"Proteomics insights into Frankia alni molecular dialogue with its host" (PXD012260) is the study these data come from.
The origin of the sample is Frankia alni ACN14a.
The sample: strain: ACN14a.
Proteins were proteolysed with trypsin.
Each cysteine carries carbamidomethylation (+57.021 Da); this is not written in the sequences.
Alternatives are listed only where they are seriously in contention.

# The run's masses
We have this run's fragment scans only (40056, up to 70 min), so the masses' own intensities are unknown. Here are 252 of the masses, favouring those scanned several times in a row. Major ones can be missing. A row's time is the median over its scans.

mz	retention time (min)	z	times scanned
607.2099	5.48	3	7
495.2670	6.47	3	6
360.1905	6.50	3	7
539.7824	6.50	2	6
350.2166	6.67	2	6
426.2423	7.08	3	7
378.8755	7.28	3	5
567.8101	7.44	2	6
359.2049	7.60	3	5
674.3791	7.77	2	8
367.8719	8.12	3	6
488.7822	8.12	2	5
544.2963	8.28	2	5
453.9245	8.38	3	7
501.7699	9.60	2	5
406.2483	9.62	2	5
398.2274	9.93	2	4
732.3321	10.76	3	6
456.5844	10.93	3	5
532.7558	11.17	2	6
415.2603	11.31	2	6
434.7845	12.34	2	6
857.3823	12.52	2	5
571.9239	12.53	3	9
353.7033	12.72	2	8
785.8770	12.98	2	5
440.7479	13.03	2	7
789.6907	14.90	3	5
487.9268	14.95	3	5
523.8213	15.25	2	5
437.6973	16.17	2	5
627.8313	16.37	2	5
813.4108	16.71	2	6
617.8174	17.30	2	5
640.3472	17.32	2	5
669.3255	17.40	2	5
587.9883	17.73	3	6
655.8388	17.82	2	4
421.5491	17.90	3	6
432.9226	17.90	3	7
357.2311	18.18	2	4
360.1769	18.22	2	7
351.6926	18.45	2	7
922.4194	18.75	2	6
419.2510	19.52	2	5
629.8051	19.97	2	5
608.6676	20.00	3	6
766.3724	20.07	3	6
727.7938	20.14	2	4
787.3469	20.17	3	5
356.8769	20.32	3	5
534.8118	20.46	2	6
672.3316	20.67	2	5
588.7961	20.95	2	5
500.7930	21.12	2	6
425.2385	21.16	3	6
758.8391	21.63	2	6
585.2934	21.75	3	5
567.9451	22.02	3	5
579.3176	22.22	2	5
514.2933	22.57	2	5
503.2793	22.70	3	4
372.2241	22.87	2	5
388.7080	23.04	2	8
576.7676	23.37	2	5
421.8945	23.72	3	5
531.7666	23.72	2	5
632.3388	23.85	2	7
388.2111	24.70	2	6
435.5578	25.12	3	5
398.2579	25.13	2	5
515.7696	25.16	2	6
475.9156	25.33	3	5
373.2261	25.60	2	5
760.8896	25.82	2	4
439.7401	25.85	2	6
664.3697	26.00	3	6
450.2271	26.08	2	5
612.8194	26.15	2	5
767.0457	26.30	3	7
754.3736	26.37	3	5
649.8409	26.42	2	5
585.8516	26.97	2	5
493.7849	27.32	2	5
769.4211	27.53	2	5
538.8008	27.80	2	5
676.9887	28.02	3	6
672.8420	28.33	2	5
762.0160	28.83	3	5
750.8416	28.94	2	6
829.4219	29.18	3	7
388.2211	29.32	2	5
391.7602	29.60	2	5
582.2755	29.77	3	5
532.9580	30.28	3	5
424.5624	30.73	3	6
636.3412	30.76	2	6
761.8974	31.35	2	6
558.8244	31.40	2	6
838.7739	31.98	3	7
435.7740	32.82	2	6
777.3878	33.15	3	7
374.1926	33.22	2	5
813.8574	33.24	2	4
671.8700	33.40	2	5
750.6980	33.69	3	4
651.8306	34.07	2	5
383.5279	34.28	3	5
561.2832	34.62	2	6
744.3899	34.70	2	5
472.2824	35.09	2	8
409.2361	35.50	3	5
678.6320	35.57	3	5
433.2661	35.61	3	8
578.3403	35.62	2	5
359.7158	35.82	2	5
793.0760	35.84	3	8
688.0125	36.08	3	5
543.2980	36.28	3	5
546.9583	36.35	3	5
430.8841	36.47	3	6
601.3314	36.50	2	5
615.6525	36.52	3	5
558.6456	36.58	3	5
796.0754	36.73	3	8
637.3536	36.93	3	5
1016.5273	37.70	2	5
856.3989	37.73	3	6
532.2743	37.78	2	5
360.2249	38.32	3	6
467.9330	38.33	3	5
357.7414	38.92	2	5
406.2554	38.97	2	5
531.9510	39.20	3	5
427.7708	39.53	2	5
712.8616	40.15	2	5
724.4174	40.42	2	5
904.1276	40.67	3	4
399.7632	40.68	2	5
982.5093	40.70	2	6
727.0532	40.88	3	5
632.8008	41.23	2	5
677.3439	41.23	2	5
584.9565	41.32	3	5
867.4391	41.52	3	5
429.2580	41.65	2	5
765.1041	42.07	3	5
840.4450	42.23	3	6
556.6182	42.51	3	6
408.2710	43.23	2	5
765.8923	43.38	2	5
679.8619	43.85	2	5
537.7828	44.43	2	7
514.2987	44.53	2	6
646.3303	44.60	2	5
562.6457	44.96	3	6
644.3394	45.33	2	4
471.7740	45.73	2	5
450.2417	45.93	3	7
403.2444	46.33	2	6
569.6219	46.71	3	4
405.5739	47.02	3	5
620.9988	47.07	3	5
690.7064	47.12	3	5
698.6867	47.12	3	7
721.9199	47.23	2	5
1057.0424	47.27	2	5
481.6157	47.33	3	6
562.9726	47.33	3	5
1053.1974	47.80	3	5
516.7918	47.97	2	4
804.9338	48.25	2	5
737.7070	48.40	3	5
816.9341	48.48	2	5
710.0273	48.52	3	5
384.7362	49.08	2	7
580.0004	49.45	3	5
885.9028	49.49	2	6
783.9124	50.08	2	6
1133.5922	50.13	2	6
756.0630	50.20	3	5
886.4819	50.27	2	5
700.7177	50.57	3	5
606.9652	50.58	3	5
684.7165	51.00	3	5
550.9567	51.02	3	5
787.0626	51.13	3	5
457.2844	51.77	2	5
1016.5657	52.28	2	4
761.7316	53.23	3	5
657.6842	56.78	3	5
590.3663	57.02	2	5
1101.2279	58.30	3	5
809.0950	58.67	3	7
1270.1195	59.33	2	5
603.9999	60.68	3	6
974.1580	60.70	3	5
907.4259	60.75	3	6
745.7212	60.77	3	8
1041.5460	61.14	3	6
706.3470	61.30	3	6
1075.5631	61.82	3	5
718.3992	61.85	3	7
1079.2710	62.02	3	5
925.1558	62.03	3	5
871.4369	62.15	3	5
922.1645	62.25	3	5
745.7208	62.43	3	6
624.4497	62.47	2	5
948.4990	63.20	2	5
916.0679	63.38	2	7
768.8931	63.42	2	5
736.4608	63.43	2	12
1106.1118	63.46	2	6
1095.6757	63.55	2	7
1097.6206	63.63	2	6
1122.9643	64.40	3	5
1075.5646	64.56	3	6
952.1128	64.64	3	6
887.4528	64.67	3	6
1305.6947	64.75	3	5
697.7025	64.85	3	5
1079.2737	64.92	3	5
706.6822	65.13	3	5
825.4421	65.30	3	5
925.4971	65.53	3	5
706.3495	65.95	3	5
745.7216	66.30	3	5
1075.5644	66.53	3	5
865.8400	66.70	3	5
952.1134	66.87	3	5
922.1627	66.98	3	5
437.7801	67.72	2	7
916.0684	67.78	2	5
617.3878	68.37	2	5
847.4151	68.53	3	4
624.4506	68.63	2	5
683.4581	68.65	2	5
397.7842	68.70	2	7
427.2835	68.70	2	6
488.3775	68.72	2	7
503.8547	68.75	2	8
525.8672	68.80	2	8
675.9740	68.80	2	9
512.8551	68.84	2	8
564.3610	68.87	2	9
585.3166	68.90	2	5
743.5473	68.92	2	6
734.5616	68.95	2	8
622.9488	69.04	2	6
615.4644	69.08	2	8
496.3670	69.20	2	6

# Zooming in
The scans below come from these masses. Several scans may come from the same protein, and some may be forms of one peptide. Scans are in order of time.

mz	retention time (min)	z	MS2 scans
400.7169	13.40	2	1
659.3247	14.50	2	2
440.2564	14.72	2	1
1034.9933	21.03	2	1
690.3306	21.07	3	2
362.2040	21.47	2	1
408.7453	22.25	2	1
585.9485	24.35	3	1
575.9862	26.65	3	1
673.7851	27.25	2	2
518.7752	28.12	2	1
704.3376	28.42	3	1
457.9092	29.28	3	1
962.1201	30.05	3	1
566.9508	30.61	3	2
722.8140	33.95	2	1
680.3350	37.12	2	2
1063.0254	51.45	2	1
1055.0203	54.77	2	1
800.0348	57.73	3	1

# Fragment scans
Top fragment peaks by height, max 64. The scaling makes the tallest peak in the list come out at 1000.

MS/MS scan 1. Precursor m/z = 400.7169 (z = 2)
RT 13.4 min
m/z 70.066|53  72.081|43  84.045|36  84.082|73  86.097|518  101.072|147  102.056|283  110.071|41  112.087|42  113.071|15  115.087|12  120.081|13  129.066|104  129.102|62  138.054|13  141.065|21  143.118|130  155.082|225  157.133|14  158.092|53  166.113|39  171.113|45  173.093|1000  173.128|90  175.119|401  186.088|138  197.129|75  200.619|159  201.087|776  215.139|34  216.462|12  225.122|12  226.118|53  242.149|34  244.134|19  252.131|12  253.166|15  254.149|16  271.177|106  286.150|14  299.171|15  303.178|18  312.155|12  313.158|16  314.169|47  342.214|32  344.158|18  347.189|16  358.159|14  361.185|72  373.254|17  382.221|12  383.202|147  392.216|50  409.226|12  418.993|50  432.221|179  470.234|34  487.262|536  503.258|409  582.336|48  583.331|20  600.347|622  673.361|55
Annotated peaks:
175.119 → y1
303.178 → y2
487.262 → y4
244.134 → y4++
600.347 → y5
201.087 → b2
314.169 → b3
158.092 → y1-NH3
286.150 → y2-NH3
382.221 → y3-H2O
383.202 → y3-NH3
470.234 → y4-NH3
582.336 → y5-H2O
173.093 → a2
226.118 → int PQ
70.066 → imm. P
84.045 → imm. E-H2O
86.097 → imm. L/I
101.072 → imm. Q
102.056 → imm. E
112.087 → imm. R-NH3
Candidate: AELSPQR
Probability correct: 0.80

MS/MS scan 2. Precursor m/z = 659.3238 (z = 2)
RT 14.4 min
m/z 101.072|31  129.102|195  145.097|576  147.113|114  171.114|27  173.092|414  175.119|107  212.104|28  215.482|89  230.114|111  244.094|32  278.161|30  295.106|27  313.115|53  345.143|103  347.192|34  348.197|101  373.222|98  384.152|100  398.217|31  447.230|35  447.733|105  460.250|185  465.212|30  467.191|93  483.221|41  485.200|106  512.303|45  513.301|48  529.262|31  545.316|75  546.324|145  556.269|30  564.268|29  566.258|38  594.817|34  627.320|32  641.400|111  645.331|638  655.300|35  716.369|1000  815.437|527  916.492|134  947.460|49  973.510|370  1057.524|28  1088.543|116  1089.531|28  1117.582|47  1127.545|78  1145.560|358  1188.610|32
Annotated peaks:
175.119 → y1
373.222 → y3
460.250 → y4
645.331 → y6
716.369 → y7
815.437 → y8
916.492 → y9
973.510 → y10
1088.543 → y11
1145.560 → y12
173.092 → b2
230.114 → b3
345.143 → b4
627.320 → y6-H2O
1127.545 → y12-H2O
564.268 → y12-H2O++
212.104 → b3-H2O
384.152 → b5-H2O
485.200 → b6-H2O
655.300 → b8-H2O
145.097 → a2
171.114 → int VA
244.094 → int AGD
101.072 → imm. Q
Candidate: TAGDGTVAGQSPTR
Probability correct: 0.99

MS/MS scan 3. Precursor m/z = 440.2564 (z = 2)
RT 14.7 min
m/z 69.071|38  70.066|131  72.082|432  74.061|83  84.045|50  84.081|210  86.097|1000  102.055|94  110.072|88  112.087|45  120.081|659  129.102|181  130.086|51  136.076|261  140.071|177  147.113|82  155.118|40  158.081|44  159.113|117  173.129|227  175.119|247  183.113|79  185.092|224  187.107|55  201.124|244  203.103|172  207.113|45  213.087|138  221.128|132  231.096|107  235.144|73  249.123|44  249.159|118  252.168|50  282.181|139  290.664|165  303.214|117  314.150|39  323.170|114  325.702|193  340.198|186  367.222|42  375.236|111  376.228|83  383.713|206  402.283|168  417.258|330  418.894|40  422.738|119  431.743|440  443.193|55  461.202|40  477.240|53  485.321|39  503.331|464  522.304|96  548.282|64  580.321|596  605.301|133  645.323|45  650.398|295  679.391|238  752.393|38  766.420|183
Annotated peaks:
175.119 → y1
303.214 → y2
417.258 → y4
580.321 → y5
290.664 → y5++
679.391 → y6
340.198 → y6++
766.420 → y7
383.713 → y7++
201.124 → b2
183.113 → b2-H2O
282.181 → b3-H2O
173.129 → a2
431.743 → precursor-NH3++
159.113 → int SV-CO
187.107 → int SV
72.082 → imm. V
84.081 → imm. K-NH3
86.097 → imm. L/I
112.087 → imm. R-NH3
136.076 → imm. Y
Candidate: ISVYGGKR
Probability correct: 0.99

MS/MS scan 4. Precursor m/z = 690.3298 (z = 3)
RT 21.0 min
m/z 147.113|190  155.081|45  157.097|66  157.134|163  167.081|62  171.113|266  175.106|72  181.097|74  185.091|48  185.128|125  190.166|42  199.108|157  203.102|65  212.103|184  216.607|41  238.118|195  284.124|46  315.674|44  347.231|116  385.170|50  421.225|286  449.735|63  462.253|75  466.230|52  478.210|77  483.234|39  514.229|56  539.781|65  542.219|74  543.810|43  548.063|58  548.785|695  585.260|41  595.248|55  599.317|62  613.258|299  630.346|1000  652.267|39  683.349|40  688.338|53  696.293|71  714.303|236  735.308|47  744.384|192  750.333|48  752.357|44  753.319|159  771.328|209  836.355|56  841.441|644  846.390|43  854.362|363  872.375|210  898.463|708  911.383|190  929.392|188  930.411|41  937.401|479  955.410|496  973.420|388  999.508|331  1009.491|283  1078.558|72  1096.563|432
Annotated peaks:
147.113 → y1
347.231 → y3
462.253 → y4
630.346 → y6
315.674 → y6++
744.384 → y7
841.441 → y8
421.225 → y8++
898.463 → y9
449.735 → y9++
999.508 → y10
1096.563 → y11
548.785 → y11++
203.102 → b2
542.219 → b5
613.258 → b6
714.303 → b7
771.328 → b8
872.375 → b9
973.420 → b10
1078.558 → y11-H2O
539.781 → y11-H2O++
185.091 → b2-H2O
595.248 → b6-H2O
696.293 → b7-H2O
753.319 → b8-H2O
854.362 → b9-H2O
955.410 → b10-H2O
478.210 → b10-H2O++
175.106 → a2
514.229 → a5
585.260 → a6
155.081 → int GP
171.113 → int TP-CO
181.097 → int TP-H2O
199.108 → int TP
212.103 → int PN
284.124 → int PAD
385.170 → int PADT
Candidate: TTSDHATGTTPTGPNPADTVK
Probability correct: 0.99

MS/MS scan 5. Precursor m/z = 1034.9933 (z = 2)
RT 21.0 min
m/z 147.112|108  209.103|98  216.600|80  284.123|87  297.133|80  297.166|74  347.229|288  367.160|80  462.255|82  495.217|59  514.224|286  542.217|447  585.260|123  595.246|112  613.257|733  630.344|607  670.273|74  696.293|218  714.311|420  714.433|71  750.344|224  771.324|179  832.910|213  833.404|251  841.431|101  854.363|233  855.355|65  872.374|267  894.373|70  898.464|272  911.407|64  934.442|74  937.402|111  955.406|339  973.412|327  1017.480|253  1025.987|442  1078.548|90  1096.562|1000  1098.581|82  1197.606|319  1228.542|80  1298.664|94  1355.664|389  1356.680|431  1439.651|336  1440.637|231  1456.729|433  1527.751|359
The same neutral mass as scan 4, at another charge and at about the same time. Recurring here: scan 4's b10, y1, y3, y4, y6, y8, y9 and y11.
Annotated peaks:
147.112 → y1
347.229 → y3
462.255 → y4
630.344 → y6
841.431 → y8
898.464 → y9
1096.562 → y11
1197.606 → y12
1298.664 → y13
1355.664 → y14
1456.729 → y15
1527.751 → y16
832.910 → y17++
542.217 → b5
613.257 → b6
714.311 → b7
771.324 → b8
872.374 → b9
973.412 → b10
1228.542 → b13
1439.651 → b15
1078.548 → y11-H2O
595.246 → b6-H2O
696.293 → b7-H2O
854.363 → b9-H2O
955.406 → b10-H2O
514.224 → a5
585.260 → a6
1025.987 → precursor-H2O++
209.103 → int HA
284.123 → int PAD
495.217 → int PNPAD
833.404 → y17++ isotope
Candidate: TTSDHATGTTPTGPNPADTVK
Probability correct: 0.99

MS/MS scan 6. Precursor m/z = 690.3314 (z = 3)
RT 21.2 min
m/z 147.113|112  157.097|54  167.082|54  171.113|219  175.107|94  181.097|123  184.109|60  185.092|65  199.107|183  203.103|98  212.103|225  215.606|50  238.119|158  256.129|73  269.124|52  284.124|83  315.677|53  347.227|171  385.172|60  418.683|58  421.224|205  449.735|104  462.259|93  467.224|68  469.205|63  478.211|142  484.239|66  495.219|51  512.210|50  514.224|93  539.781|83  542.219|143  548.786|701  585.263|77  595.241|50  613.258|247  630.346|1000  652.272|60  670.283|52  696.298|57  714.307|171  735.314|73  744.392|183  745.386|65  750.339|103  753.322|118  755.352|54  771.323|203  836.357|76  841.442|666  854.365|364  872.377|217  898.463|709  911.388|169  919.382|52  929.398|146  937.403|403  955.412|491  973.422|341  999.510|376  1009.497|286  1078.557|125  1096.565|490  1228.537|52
Same neutral mass as scan 5, in a different charge state and at about the same time. Shared peaks include that scan's b13, y1, y3, y4, y6, y8, y9 and y11.
Annotated peaks:
147.113 → y1
347.227 → y3
462.259 → y4
630.346 → y6
315.677 → y6++
744.392 → y7
841.442 → y8
421.224 → y8++
898.463 → y9
449.735 → y9++
999.510 → y10
1096.565 → y11
548.786 → y11++
203.103 → b2
542.219 → b5
613.258 → b6
714.307 → b7
771.323 → b8
872.377 → b9
973.422 → b10
1228.537 → b13
1078.557 → y11-H2O
539.781 → y11-H2O++
185.092 → b2-H2O
595.241 → b6-H2O
696.298 → b7-H2O
753.322 → b8-H2O
854.365 → b9-H2O
955.412 → b10-H2O
478.211 → b10-H2O++
175.107 → a2
514.224 → a5
585.263 → a6
171.113 → int TP-CO
181.097 → int TP-H2O
184.109 → int PN-CO
199.107 → int TP
212.103 → int PN
238.119 → int PTG-H2O
256.129 → int PTG
269.124 → int GPN
284.124 → int PAD
385.172 → int PADT
467.224 → int PTGPN
484.239 → int PADTV
495.219 → int PNPAD
Candidate: TTSDHATGTTPTGPNPADTVK
Probability correct: 0.99

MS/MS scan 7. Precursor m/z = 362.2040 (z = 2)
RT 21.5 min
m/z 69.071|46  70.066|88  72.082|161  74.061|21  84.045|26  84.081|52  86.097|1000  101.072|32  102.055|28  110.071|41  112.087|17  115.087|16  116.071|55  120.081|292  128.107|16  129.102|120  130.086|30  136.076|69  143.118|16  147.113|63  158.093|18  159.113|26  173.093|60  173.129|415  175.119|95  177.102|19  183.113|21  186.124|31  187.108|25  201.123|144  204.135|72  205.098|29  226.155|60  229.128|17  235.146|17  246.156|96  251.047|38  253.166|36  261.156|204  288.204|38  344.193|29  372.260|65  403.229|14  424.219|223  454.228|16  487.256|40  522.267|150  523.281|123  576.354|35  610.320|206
Against scan 3, this peptide measures about 156.10 Da lighter. The peaks in common include scan 3's b2. Moved by the same mass: scan 3's y2 to 147.113 (y1 here), y4 to 261.156 (y3 here), y5 to 424.219 (y4 here), y7 to 610.320 (y6 here).
Annotated peaks:
147.113 → y1
204.135 → y2
261.156 → y3
424.219 → y4
610.320 → y6
201.123 → b2
129.102 → y1-H2O
130.086 → y1-NH3
186.124 → y2-H2O
187.108 → y2-NH3
183.113 → b2-H2O
173.129 → a2
72.082 → imm. V
84.081 → imm. K-NH3
86.097 → imm. L/I
136.076 → imm. Y
Candidate: ISVYGGK
Probability correct: 0.99

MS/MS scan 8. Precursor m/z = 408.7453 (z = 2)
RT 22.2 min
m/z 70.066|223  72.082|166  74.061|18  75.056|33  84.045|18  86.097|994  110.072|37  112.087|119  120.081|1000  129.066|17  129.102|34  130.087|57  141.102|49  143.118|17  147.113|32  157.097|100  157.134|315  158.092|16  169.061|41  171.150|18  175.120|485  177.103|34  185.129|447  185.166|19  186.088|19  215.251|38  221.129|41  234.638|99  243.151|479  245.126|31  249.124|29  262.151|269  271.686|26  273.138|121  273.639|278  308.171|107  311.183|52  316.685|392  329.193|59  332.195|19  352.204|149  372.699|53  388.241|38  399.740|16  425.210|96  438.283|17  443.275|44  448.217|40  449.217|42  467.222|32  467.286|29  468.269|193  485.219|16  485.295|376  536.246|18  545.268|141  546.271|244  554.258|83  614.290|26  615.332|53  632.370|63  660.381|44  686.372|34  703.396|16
Annotated peaks:
175.120 → y1
388.241 → y3
485.295 → y4
243.151 → y4++
632.370 → y5
316.685 → y5++
703.396 → y6
352.204 → y6++
185.129 → b2
332.195 → b3
158.092 → y1-NH3
467.286 → y4-H2O
234.638 → y4-NH3++
615.332 → y5-NH3
308.171 → y5-NH3++
686.372 → y6-NH3
157.134 → a2
399.740 → precursor-H2O++
311.183 → int PGR
70.066 → imm. P
86.097 → imm. L/I
112.087 → imm. R-NH3
120.081 → imm. F
Candidate: LAFPGRR
Probability correct: 0.98

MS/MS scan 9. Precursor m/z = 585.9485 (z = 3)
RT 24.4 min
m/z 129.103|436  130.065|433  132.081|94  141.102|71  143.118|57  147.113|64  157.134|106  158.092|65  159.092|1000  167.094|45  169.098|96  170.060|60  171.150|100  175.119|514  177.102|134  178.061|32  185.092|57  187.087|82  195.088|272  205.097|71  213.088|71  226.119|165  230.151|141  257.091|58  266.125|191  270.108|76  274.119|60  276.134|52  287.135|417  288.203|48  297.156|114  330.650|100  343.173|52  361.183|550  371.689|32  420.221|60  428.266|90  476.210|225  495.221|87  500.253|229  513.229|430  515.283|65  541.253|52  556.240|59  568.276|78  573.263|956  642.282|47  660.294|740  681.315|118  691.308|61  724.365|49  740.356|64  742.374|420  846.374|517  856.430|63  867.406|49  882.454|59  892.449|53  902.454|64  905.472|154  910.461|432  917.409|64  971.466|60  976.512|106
Annotated peaks:
175.119 → y1
361.183 → y3
476.210 → y4
573.263 → y5
287.135 → y5++
660.294 → y6
330.650 → y6++
846.374 → y7
917.409 → y8
230.151 → b2
742.374 → b7
371.689 → b7++
420.221 → b8++
910.461 → b9
158.092 → y1-NH3
343.173 → y3-H2O
556.240 → y5-NH3
642.282 → y6-H2O
724.365 → b7-H2O
892.449 → b9-H2O
141.102 → int PA-CO
169.098 → int PA
185.092 → int SP
213.088 → int DP
226.119 → int PQ
270.108 → int PDG
274.119 → int WS
297.156 → int PQA
513.229 → int PQATD
159.092 → imm. W
Candidate: TKPQATDPAWSPDGER
Probability correct: 0.99

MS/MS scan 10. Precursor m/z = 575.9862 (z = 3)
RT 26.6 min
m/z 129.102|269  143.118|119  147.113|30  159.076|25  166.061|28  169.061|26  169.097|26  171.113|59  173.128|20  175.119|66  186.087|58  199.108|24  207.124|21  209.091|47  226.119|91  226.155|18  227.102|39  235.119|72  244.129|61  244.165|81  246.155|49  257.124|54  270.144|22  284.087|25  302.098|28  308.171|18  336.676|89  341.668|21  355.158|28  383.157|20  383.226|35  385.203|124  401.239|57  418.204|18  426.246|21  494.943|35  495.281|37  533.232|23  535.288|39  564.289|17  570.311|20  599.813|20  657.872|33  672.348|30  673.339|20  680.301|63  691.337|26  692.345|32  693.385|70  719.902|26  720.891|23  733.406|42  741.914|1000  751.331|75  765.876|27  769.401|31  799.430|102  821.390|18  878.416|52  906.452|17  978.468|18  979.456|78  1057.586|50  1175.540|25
Annotated peaks:
175.119 → y1
1057.586 → y9
657.872 → y11++
693.385 → y12++
741.914 → y13++
494.943 → y13+++
799.430 → y14++
244.129 → b2
733.406 → y13-NH3++
226.119 → b2-H2O
227.102 → b2-NH3
570.311 → precursor-NH3+++
169.097 → int PA
171.113 → int PT-CO
199.108 → int PT
257.124 → int QQ
270.144 → int PAT
426.246 → int PATR
495.281 → y13+++ isotope
Candidate: KDPATRPTAQQLMLR
Probability correct: 0.90

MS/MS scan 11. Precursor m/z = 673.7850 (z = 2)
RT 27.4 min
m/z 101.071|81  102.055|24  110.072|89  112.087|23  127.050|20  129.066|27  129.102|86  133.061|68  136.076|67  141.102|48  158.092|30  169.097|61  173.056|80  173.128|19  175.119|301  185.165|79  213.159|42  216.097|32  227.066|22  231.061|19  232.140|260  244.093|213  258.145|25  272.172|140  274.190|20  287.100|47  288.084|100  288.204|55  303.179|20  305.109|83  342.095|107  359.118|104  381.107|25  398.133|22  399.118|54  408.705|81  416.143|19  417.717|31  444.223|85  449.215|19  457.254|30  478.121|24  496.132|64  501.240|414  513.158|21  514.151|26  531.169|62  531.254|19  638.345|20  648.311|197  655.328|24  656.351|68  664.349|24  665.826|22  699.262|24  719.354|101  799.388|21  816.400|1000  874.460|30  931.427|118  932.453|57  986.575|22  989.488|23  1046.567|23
Annotated peaks:
175.119 → y1
232.140 → y2
444.223 → y4
501.240 → y5
648.311 → y6
719.354 → y7
816.400 → y8
408.705 → y8++
931.427 → y9
173.056 → b2
288.084 → b3
416.143 → b4
531.169 → b5
699.262 → b7
158.092 → y1-NH3
398.133 → b4-H2O
399.118 → b4-NH3
513.158 → b5-H2O
141.102 → int PA-CO
169.097 → int PA
216.097 → int DQ-CO
231.061 → int DD
244.093 → int DQ
359.118 → int DDQ
101.071 → imm. Q
112.087 → imm. R-NH3
Candidate: GDDQDPAFGPDGR
Probability correct: 0.99

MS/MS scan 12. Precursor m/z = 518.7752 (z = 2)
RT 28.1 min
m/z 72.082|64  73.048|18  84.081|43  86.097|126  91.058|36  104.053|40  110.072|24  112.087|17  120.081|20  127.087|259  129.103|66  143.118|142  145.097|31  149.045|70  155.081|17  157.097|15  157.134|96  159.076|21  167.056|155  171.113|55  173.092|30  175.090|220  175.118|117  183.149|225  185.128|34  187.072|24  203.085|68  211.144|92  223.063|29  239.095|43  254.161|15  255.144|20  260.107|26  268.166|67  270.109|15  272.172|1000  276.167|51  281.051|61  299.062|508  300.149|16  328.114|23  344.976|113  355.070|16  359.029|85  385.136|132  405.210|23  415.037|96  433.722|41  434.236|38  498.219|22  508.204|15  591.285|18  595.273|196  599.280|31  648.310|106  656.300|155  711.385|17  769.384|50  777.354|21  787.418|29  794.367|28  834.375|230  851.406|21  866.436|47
Annotated peaks:
175.118 → y1
272.172 → y2
599.280 → y5
656.300 → y6
769.384 → y7
866.436 → y8
433.722 → y8++
171.113 → b2
268.166 → b3
254.161 → y2-H2O
255.144 → y2-NH3
143.118 → a2
270.109 → int GPD
328.114 → int PDD
385.136 → int GPDD
595.273 → int PLGPDD
72.082 → imm. V
86.097 → imm. L/I
112.087 → imm. R-NH3
Candidate: AVPLGPDDPR
Probability correct: 0.99
Another precursor seems to contribute: AMGEGWETR, 2+, precursor 518.73. Ions: b2 203.085, b3 260.107, y2 276.167, y3 405.210, y4 591.285, y5 648.310, y6 777.354, y7 834.375

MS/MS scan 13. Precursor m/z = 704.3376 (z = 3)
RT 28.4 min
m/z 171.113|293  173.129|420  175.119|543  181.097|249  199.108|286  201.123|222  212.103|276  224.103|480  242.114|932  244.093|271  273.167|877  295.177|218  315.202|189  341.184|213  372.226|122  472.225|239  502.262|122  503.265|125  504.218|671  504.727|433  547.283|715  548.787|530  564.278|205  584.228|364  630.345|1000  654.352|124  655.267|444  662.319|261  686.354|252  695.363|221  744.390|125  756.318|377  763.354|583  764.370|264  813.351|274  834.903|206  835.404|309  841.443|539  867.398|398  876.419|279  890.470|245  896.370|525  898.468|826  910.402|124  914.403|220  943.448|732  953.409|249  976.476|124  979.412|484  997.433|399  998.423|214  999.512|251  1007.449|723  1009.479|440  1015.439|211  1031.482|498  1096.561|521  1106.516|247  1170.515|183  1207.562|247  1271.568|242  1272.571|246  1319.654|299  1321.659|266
Compared with scan 6, this peptide measures about 42.02 Da heavier. Shared peaks include that scan's y6, y7, y8, y9, y10, y11 and y11++. Shifted by that mass: that scan's b5 to 584.228, b6 to 655.267, b7 to 756.318, b8 to 813.351, b9 to 914.403.
Annotated peaks:
630.345 → y6
744.390 → y7
841.443 → y8
898.468 → y9
999.512 → y10
1096.561 → y11
548.787 → y11++
584.228 → b5
655.267 → b6
756.318 → b7
813.351 → b8
914.403 → b9
1015.439 → b10
896.370 → b9-H2O
997.433 → b10-H2O
564.278 → int PTGPNP
Candidate: (ac)-TTSDHATGTTPTGPNPADTVK
Probability correct: 0.99
Another precursor seems to contribute: GTTVQTLHTYPM(ox)TDGESVR, 3+, precursor 703.67. Ions: y1 175.119, y5 547.283, y9 1007.449, y10 1170.515, y11 1271.568

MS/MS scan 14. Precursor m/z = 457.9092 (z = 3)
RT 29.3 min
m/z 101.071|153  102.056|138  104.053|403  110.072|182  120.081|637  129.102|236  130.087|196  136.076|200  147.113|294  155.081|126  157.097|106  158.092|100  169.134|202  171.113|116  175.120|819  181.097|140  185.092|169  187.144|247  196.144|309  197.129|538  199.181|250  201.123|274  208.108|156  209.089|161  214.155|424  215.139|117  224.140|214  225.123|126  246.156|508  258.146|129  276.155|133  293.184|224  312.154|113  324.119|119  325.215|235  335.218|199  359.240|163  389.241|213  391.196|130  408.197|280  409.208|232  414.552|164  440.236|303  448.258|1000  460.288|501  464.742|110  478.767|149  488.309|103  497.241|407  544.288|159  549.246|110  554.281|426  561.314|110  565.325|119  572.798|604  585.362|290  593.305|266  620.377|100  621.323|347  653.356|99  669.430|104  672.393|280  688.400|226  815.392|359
Annotated peaks:
175.120 → y1
246.156 → y2
440.236 → y4
554.281 → y5
815.392 → y8
408.197 → y8++
464.742 → y9++
158.092 → y1-NH3
224.140 → b2-H2O
225.123 → b2-NH3
653.356 → b7-H2O
101.071 → a1
214.155 → a2
110.072 → imm. H
120.081 → imm. F
Candidate: QLTTLGGFNGHAR
Probability correct: 0.99
Another precursor seems to contribute: QLSPVLEK, 2+, precursor 457.27. Ions: y1 147.113, y2 276.155, y3 389.241, y4 488.309, y5 585.362, y6 672.393

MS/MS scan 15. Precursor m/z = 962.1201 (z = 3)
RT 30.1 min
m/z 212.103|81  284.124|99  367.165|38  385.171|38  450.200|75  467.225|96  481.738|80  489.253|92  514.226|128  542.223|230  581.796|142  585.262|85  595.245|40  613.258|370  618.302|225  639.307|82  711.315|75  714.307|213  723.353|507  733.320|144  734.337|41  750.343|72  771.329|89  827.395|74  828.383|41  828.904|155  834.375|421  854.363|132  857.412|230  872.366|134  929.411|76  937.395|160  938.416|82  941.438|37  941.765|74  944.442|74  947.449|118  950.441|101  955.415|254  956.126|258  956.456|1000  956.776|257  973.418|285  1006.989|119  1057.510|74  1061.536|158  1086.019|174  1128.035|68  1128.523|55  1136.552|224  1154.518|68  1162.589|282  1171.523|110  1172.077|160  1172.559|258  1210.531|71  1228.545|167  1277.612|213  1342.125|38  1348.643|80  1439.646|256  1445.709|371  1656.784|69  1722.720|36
Against scan 6, the neutral mass is about 815.37 Da heavier. Shared peaks include scan 6's b5, b6, b7, b8, b9, b10 and b13. Moved by the same mass, divided by the ion's charge: that scan's y3 to 1162.589 (y9 here), y4 to 1277.612 (y10 here), y6 to 1445.709 (y12 here), y6++ to 723.353 (y12++ here), y8 to 1656.784 (y14 here).
Annotated peaks:
489.253 → y3
618.302 → y4
733.320 → y5
367.165 → y5++
834.375 → y6
481.738 → y7++
1061.536 → y8
1162.589 → y9
581.796 → y9++
1277.612 → y10
639.307 → y10++
1348.643 → y11
1445.709 → y12
723.353 → y12++
1656.784 → y14
828.904 → y14++
857.412 → y15++
956.456 → y17++
1006.989 → y18++
1057.510 → y19++
1086.019 → y20++
1136.552 → y21++
1172.077 → y22++
542.223 → b5
613.258 → b6
714.307 → b7
771.329 → b8
872.366 → b9
973.418 → b10
1171.523 → b12
1228.545 → b13
1439.646 → b15
944.442 → y7-H2O
947.449 → y17-H2O++
1128.035 → y21-NH3++
595.245 → b6-H2O
854.363 → b9-H2O
955.415 → b10-H2O
1210.531 → b13-H2O
711.315 → b15-H2O++
514.226 → a5
585.262 → a6
956.126 → precursor-H2O+++
212.103 → int PN
284.124 → int PAD
385.171 → int PADT
467.225 → int PTGPN
Candidate: TTSDHATGTTPTGPNPADTVKTDEQWR
Probability correct: 0.99

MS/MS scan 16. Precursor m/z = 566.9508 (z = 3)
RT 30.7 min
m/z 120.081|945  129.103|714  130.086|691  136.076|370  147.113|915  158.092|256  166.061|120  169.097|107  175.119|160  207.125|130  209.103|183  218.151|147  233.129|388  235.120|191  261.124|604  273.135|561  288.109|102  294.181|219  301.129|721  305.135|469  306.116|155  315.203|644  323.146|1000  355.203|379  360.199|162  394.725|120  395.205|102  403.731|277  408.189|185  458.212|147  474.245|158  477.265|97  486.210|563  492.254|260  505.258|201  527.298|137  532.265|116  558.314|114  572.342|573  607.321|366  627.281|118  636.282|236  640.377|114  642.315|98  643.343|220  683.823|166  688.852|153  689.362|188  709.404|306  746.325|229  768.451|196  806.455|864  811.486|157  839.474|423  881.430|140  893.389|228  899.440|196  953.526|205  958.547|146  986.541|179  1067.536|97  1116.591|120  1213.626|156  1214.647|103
Annotated peaks:
147.113 → y1
218.151 → y2
315.203 → y3
572.342 → y6
709.404 → y7
355.203 → y7++
806.455 → y8
403.731 → y8++
953.526 → y9
477.265 → y9++
1116.591 → y10
1213.626 → y11
607.321 → y11++
688.852 → y12++
505.258 → y13+++
323.146 → b3
486.210 → b4
746.325 → b6
893.389 → b7
636.282 → b11++
129.103 → y1-H2O
130.086 → y1-NH3
394.725 → y8-H2O++
305.135 → b3-H2O
306.116 → b3-NH3
627.281 → b11-H2O++
683.823 → b12-H2O++
158.092 → a2
458.212 → a4
169.097 → int PA
207.125 → int PH-CO
209.103 → int AH
233.129 → int YP-CO
235.120 → int PH
261.124 → int YP
273.135 → int HY-CO
301.129 → int HY
395.205 → int HGSL
408.189 → int PYF
492.254 → int PHGSL
120.081 → imm. F
136.076 → imm. Y
Candidate: NAHYPYFPHGSLPAK
Probability correct: 0.99

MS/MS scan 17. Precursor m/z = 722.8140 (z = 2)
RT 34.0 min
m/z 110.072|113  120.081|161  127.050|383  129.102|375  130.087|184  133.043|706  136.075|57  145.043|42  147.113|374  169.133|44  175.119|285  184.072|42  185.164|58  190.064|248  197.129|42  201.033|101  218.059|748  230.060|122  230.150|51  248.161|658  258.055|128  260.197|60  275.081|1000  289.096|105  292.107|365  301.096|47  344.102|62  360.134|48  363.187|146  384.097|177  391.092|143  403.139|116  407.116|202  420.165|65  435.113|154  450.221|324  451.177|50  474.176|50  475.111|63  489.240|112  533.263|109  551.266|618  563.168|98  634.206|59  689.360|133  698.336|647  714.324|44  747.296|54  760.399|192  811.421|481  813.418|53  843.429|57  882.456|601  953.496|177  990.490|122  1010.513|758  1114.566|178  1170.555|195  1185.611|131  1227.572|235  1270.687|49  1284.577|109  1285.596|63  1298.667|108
Annotated peaks:
147.113 → y1
248.161 → y2
363.187 → y3
450.221 → y4
551.266 → y5
698.336 → y6
811.421 → y7
882.456 → y8
953.496 → y9
1010.513 → y10
1170.555 → y11
1227.572 → y12
1284.577 → y13
218.059 → b2
275.081 → b3
435.113 → b4
563.168 → b6
634.206 → b7
747.296 → b8
129.102 → y1-H2O
130.087 → y1-NH3
230.150 → y2-H2O
533.263 → y5-H2O
133.043 → a1
190.064 → a2
407.116 → a4
289.096 → int CGA
360.134 → int CGAA
120.081 → imm. F
Candidate: CGGCGAALFTSDTK
Probability correct: 0.99

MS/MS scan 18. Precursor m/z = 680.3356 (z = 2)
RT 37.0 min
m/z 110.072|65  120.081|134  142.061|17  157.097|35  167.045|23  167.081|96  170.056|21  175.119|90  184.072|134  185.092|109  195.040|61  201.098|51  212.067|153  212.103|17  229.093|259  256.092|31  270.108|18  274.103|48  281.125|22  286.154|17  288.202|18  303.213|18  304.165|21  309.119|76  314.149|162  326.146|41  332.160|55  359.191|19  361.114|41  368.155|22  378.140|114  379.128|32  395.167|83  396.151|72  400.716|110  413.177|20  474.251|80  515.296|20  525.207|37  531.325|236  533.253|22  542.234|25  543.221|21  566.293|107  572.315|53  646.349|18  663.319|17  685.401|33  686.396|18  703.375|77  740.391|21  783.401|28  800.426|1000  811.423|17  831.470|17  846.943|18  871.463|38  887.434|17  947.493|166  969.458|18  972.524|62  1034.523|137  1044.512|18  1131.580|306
Annotated peaks:
175.119 → y1
288.202 → y2
531.325 → y5
646.349 → y6
703.375 → y7
800.426 → y8
400.716 → y8++
947.493 → y9
474.251 → y9++
1034.523 → y10
1131.580 → y11
566.293 → y11++
229.093 → b2
326.146 → b3
413.177 → b4
783.401 → y8-NH3
212.067 → b2-NH3
309.119 → b3-NH3
395.167 → b4-H2O
396.151 → b4-NH3
542.234 → b5-H2O
543.221 → b5-NH3
201.098 → a2
157.097 → int GV
167.081 → int PS-H2O
185.092 → int PS
212.103 → int NP
270.108 → int PGD
314.149 → int PSF-H2O
332.160 → int PSF
120.081 → imm. F
Candidate: NNPSFPGDSGVIR
Probability correct: 0.99

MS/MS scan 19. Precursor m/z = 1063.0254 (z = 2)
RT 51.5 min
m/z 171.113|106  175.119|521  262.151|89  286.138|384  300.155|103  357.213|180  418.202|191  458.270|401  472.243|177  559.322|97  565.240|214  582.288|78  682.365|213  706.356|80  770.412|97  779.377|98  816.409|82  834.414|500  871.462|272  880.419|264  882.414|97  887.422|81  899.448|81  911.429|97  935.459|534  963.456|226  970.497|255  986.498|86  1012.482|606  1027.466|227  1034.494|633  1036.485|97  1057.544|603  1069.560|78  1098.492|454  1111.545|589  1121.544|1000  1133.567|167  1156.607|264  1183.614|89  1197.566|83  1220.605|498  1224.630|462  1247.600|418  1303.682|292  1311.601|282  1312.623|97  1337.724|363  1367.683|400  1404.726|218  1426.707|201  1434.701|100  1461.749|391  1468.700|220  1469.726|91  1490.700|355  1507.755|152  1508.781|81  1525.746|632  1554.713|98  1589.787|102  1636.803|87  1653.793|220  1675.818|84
Annotated peaks:
175.119 → y1
262.151 → y2
458.270 → y4
559.322 → y5
706.356 → y6
834.414 → y8
935.459 → y9
1121.544 → y10
1220.605 → y11
1367.683 → y12
1468.700 → y13
1525.746 → y14
1653.793 → y15
171.113 → b2
300.155 → b3
472.243 → b5
770.412 → y8-CH4SO
816.409 → y8-H2O
871.462 → y9-CH4SO
1057.544 → y10-CH4SO
1156.607 → y11-CH4SO
1303.682 → y12-CH4SO
1404.726 → y13-CH4SO
1461.749 → y14-CH4SO
1507.755 → y14-H2O
1636.803 → y15-NH3
582.288 → b6-H2O
887.422 → b9-H2O
986.498 → b10-H2O
Candidate: LGETAQGTFVWTGAM(ox)TPVSR
Probability correct: 0.99
Another precursor seems to contribute: LGDVGQGWNVAM(ox)TTLM(ox)NER, 2+, precursor 1062.49. Ions: b3 286.138, y3 418.202, y4 565.240, y6 779.377, y7 880.419, y9 1098.492, y10 1197.566, y11 1311.601, y13 1554.713

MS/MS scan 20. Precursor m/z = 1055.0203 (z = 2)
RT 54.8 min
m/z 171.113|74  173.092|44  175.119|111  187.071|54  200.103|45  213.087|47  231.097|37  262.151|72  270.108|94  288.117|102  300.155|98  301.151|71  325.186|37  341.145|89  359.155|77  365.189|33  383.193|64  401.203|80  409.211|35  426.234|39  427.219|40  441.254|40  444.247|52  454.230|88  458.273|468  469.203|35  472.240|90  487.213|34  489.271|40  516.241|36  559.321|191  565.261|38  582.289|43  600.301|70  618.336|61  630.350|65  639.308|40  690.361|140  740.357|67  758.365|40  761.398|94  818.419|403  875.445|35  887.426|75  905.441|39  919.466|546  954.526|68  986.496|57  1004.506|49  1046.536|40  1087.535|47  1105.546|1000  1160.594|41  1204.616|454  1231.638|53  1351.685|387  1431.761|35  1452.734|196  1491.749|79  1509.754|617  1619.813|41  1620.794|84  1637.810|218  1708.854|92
Relative to scan 19, the neutral mass is about 16.01 Da lighter. Shared peaks include scan 19's b2, b3, b5, y1, y2, y4 and y5. Moved by the same mass: scan 19's y6 to 690.361, y8 to 818.419, y9 to 919.466, y10 to 1105.546, y11 to 1204.616.
Annotated peaks:
175.119 → y1
262.151 → y2
458.273 → y4
559.321 → y5
690.361 → y6
761.398 → y7
818.419 → y8
919.466 → y9
1105.546 → y10
1204.616 → y11
1351.685 → y12
1452.734 → y13
1509.754 → y14
1637.810 → y15
1708.854 → y16
171.113 → b2
300.155 → b3
401.203 → b4
472.240 → b5
600.301 → b6
758.365 → b8
905.441 → b9
1004.506 → b10
1087.535 → y10-H2O
1491.749 → y14-H2O
1619.813 → y15-H2O
1620.794 → y15-NH3
383.193 → b4-H2O
454.230 → b5-H2O
582.289 → b6-H2O
639.308 → b7-H2O
740.357 → b8-H2O
887.426 → b9-H2O
986.496 → b10-H2O
444.247 → a5
173.092 → int TA
187.071 → int GE
200.103 → int AQ
213.087 → int ET-H2O
231.097 → int ET
270.108 → int GET-H2O
288.117 → int GET
301.151 → int TAQ
359.155 → int GETA
Candidate: LGETAQGTFVWTGAMTPVSR
Probability correct: 0.90

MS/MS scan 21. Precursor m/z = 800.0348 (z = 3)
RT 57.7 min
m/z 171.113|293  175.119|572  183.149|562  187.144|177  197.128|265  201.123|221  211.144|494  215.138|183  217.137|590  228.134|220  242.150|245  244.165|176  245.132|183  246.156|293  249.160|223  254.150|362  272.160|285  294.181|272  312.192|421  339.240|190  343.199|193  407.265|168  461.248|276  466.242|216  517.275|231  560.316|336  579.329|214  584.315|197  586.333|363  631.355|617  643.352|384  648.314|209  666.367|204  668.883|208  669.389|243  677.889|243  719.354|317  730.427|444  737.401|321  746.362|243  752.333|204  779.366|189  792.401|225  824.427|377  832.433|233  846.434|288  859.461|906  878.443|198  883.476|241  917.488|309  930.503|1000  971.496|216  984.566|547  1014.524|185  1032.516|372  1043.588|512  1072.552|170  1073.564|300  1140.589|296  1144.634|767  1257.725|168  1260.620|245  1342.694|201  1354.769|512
Annotated peaks: no ion series assigned
Candidate: no confident match

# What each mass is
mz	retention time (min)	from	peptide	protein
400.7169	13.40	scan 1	AELSPQR (uncertain)	msrB, if the peptide is right
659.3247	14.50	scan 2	TAGDGTVAGQSPTR	Serine/threonine protein kinase (Q0RQD7)
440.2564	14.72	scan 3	ISVYGGKR	Glucosidase (Q0RJL3)
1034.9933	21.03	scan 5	TTSDHATGTTPTGPNPADTVK	msrB
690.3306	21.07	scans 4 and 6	TTSDHATGTTPTGPNPADTVK	msrB
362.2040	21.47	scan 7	ISVYGGK	Glucosidase (Q0RJL3)
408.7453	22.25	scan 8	LAFPGRR	Glucosidase (Q0RJL3)
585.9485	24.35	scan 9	TKPQATDPAWSPDGER	Serine/threonine protein kinase (Q0RQD7)
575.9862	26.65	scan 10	KDPATRPTAQQLMLR	Serine/threonine protein kinase (Q0RQD7)
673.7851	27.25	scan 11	GDDQDPAFGPDGR	Serine/threonine protein kinase (Q0RQD7)
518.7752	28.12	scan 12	AVPLGPDDPR	Serine/threonine protein kinase (Q0RQD7)
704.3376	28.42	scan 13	(ac)-TTSDHATGTTPTGPNPADTVK	msrB
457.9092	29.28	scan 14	QLTTLGGFNGHAR	Serine/threonine protein kinase (Q0RQD7)
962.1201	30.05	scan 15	TTSDHATGTTPTGPNPADTVKTDEQWR	msrB
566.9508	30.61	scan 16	NAHYPYFPHGSLPAK	Glucosidase (Q0RJL3)
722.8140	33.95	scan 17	CGGCGAALFTSDTK	msrB
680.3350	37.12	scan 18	NNPSFPGDSGVIR	Glucosidase (Q0RJL3)
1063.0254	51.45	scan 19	LGETAQGTFVWTGAM(ox)TPVSR	Glucosidase (Q0RJL3)
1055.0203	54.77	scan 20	LGETAQGTFVWTGAMTPVSR	Glucosidase (Q0RJL3)
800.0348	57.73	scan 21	unlabelled	-

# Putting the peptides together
- Scans 2, 9, 10, 11, 12 and 14: 6 peptides of Serine/threonine protein kinase (FRAAL1583, Q0RQD7). These scans cover residues 5-14, 253-267, 365-378, 617-632, 711-723 and 754-766 of its 770 residues.
- Scans 3, 7, 8, 16, 18, 19 and 20: 6 peptides of Glucosidase (FRAAL3656, Q0RJL3). These scans cover residues 41-73, 80-87 and 93-114 of its 138 residues.
- Scans 4, 5, 6, 13, 15 and 17: 3 peptides of Peptide methionine sulfoxide reductase MsrB (msrB, Q0RJ96). These scans cover residues 2-28 and 63-76 of its 146 residues. Scan 1 may belong here too.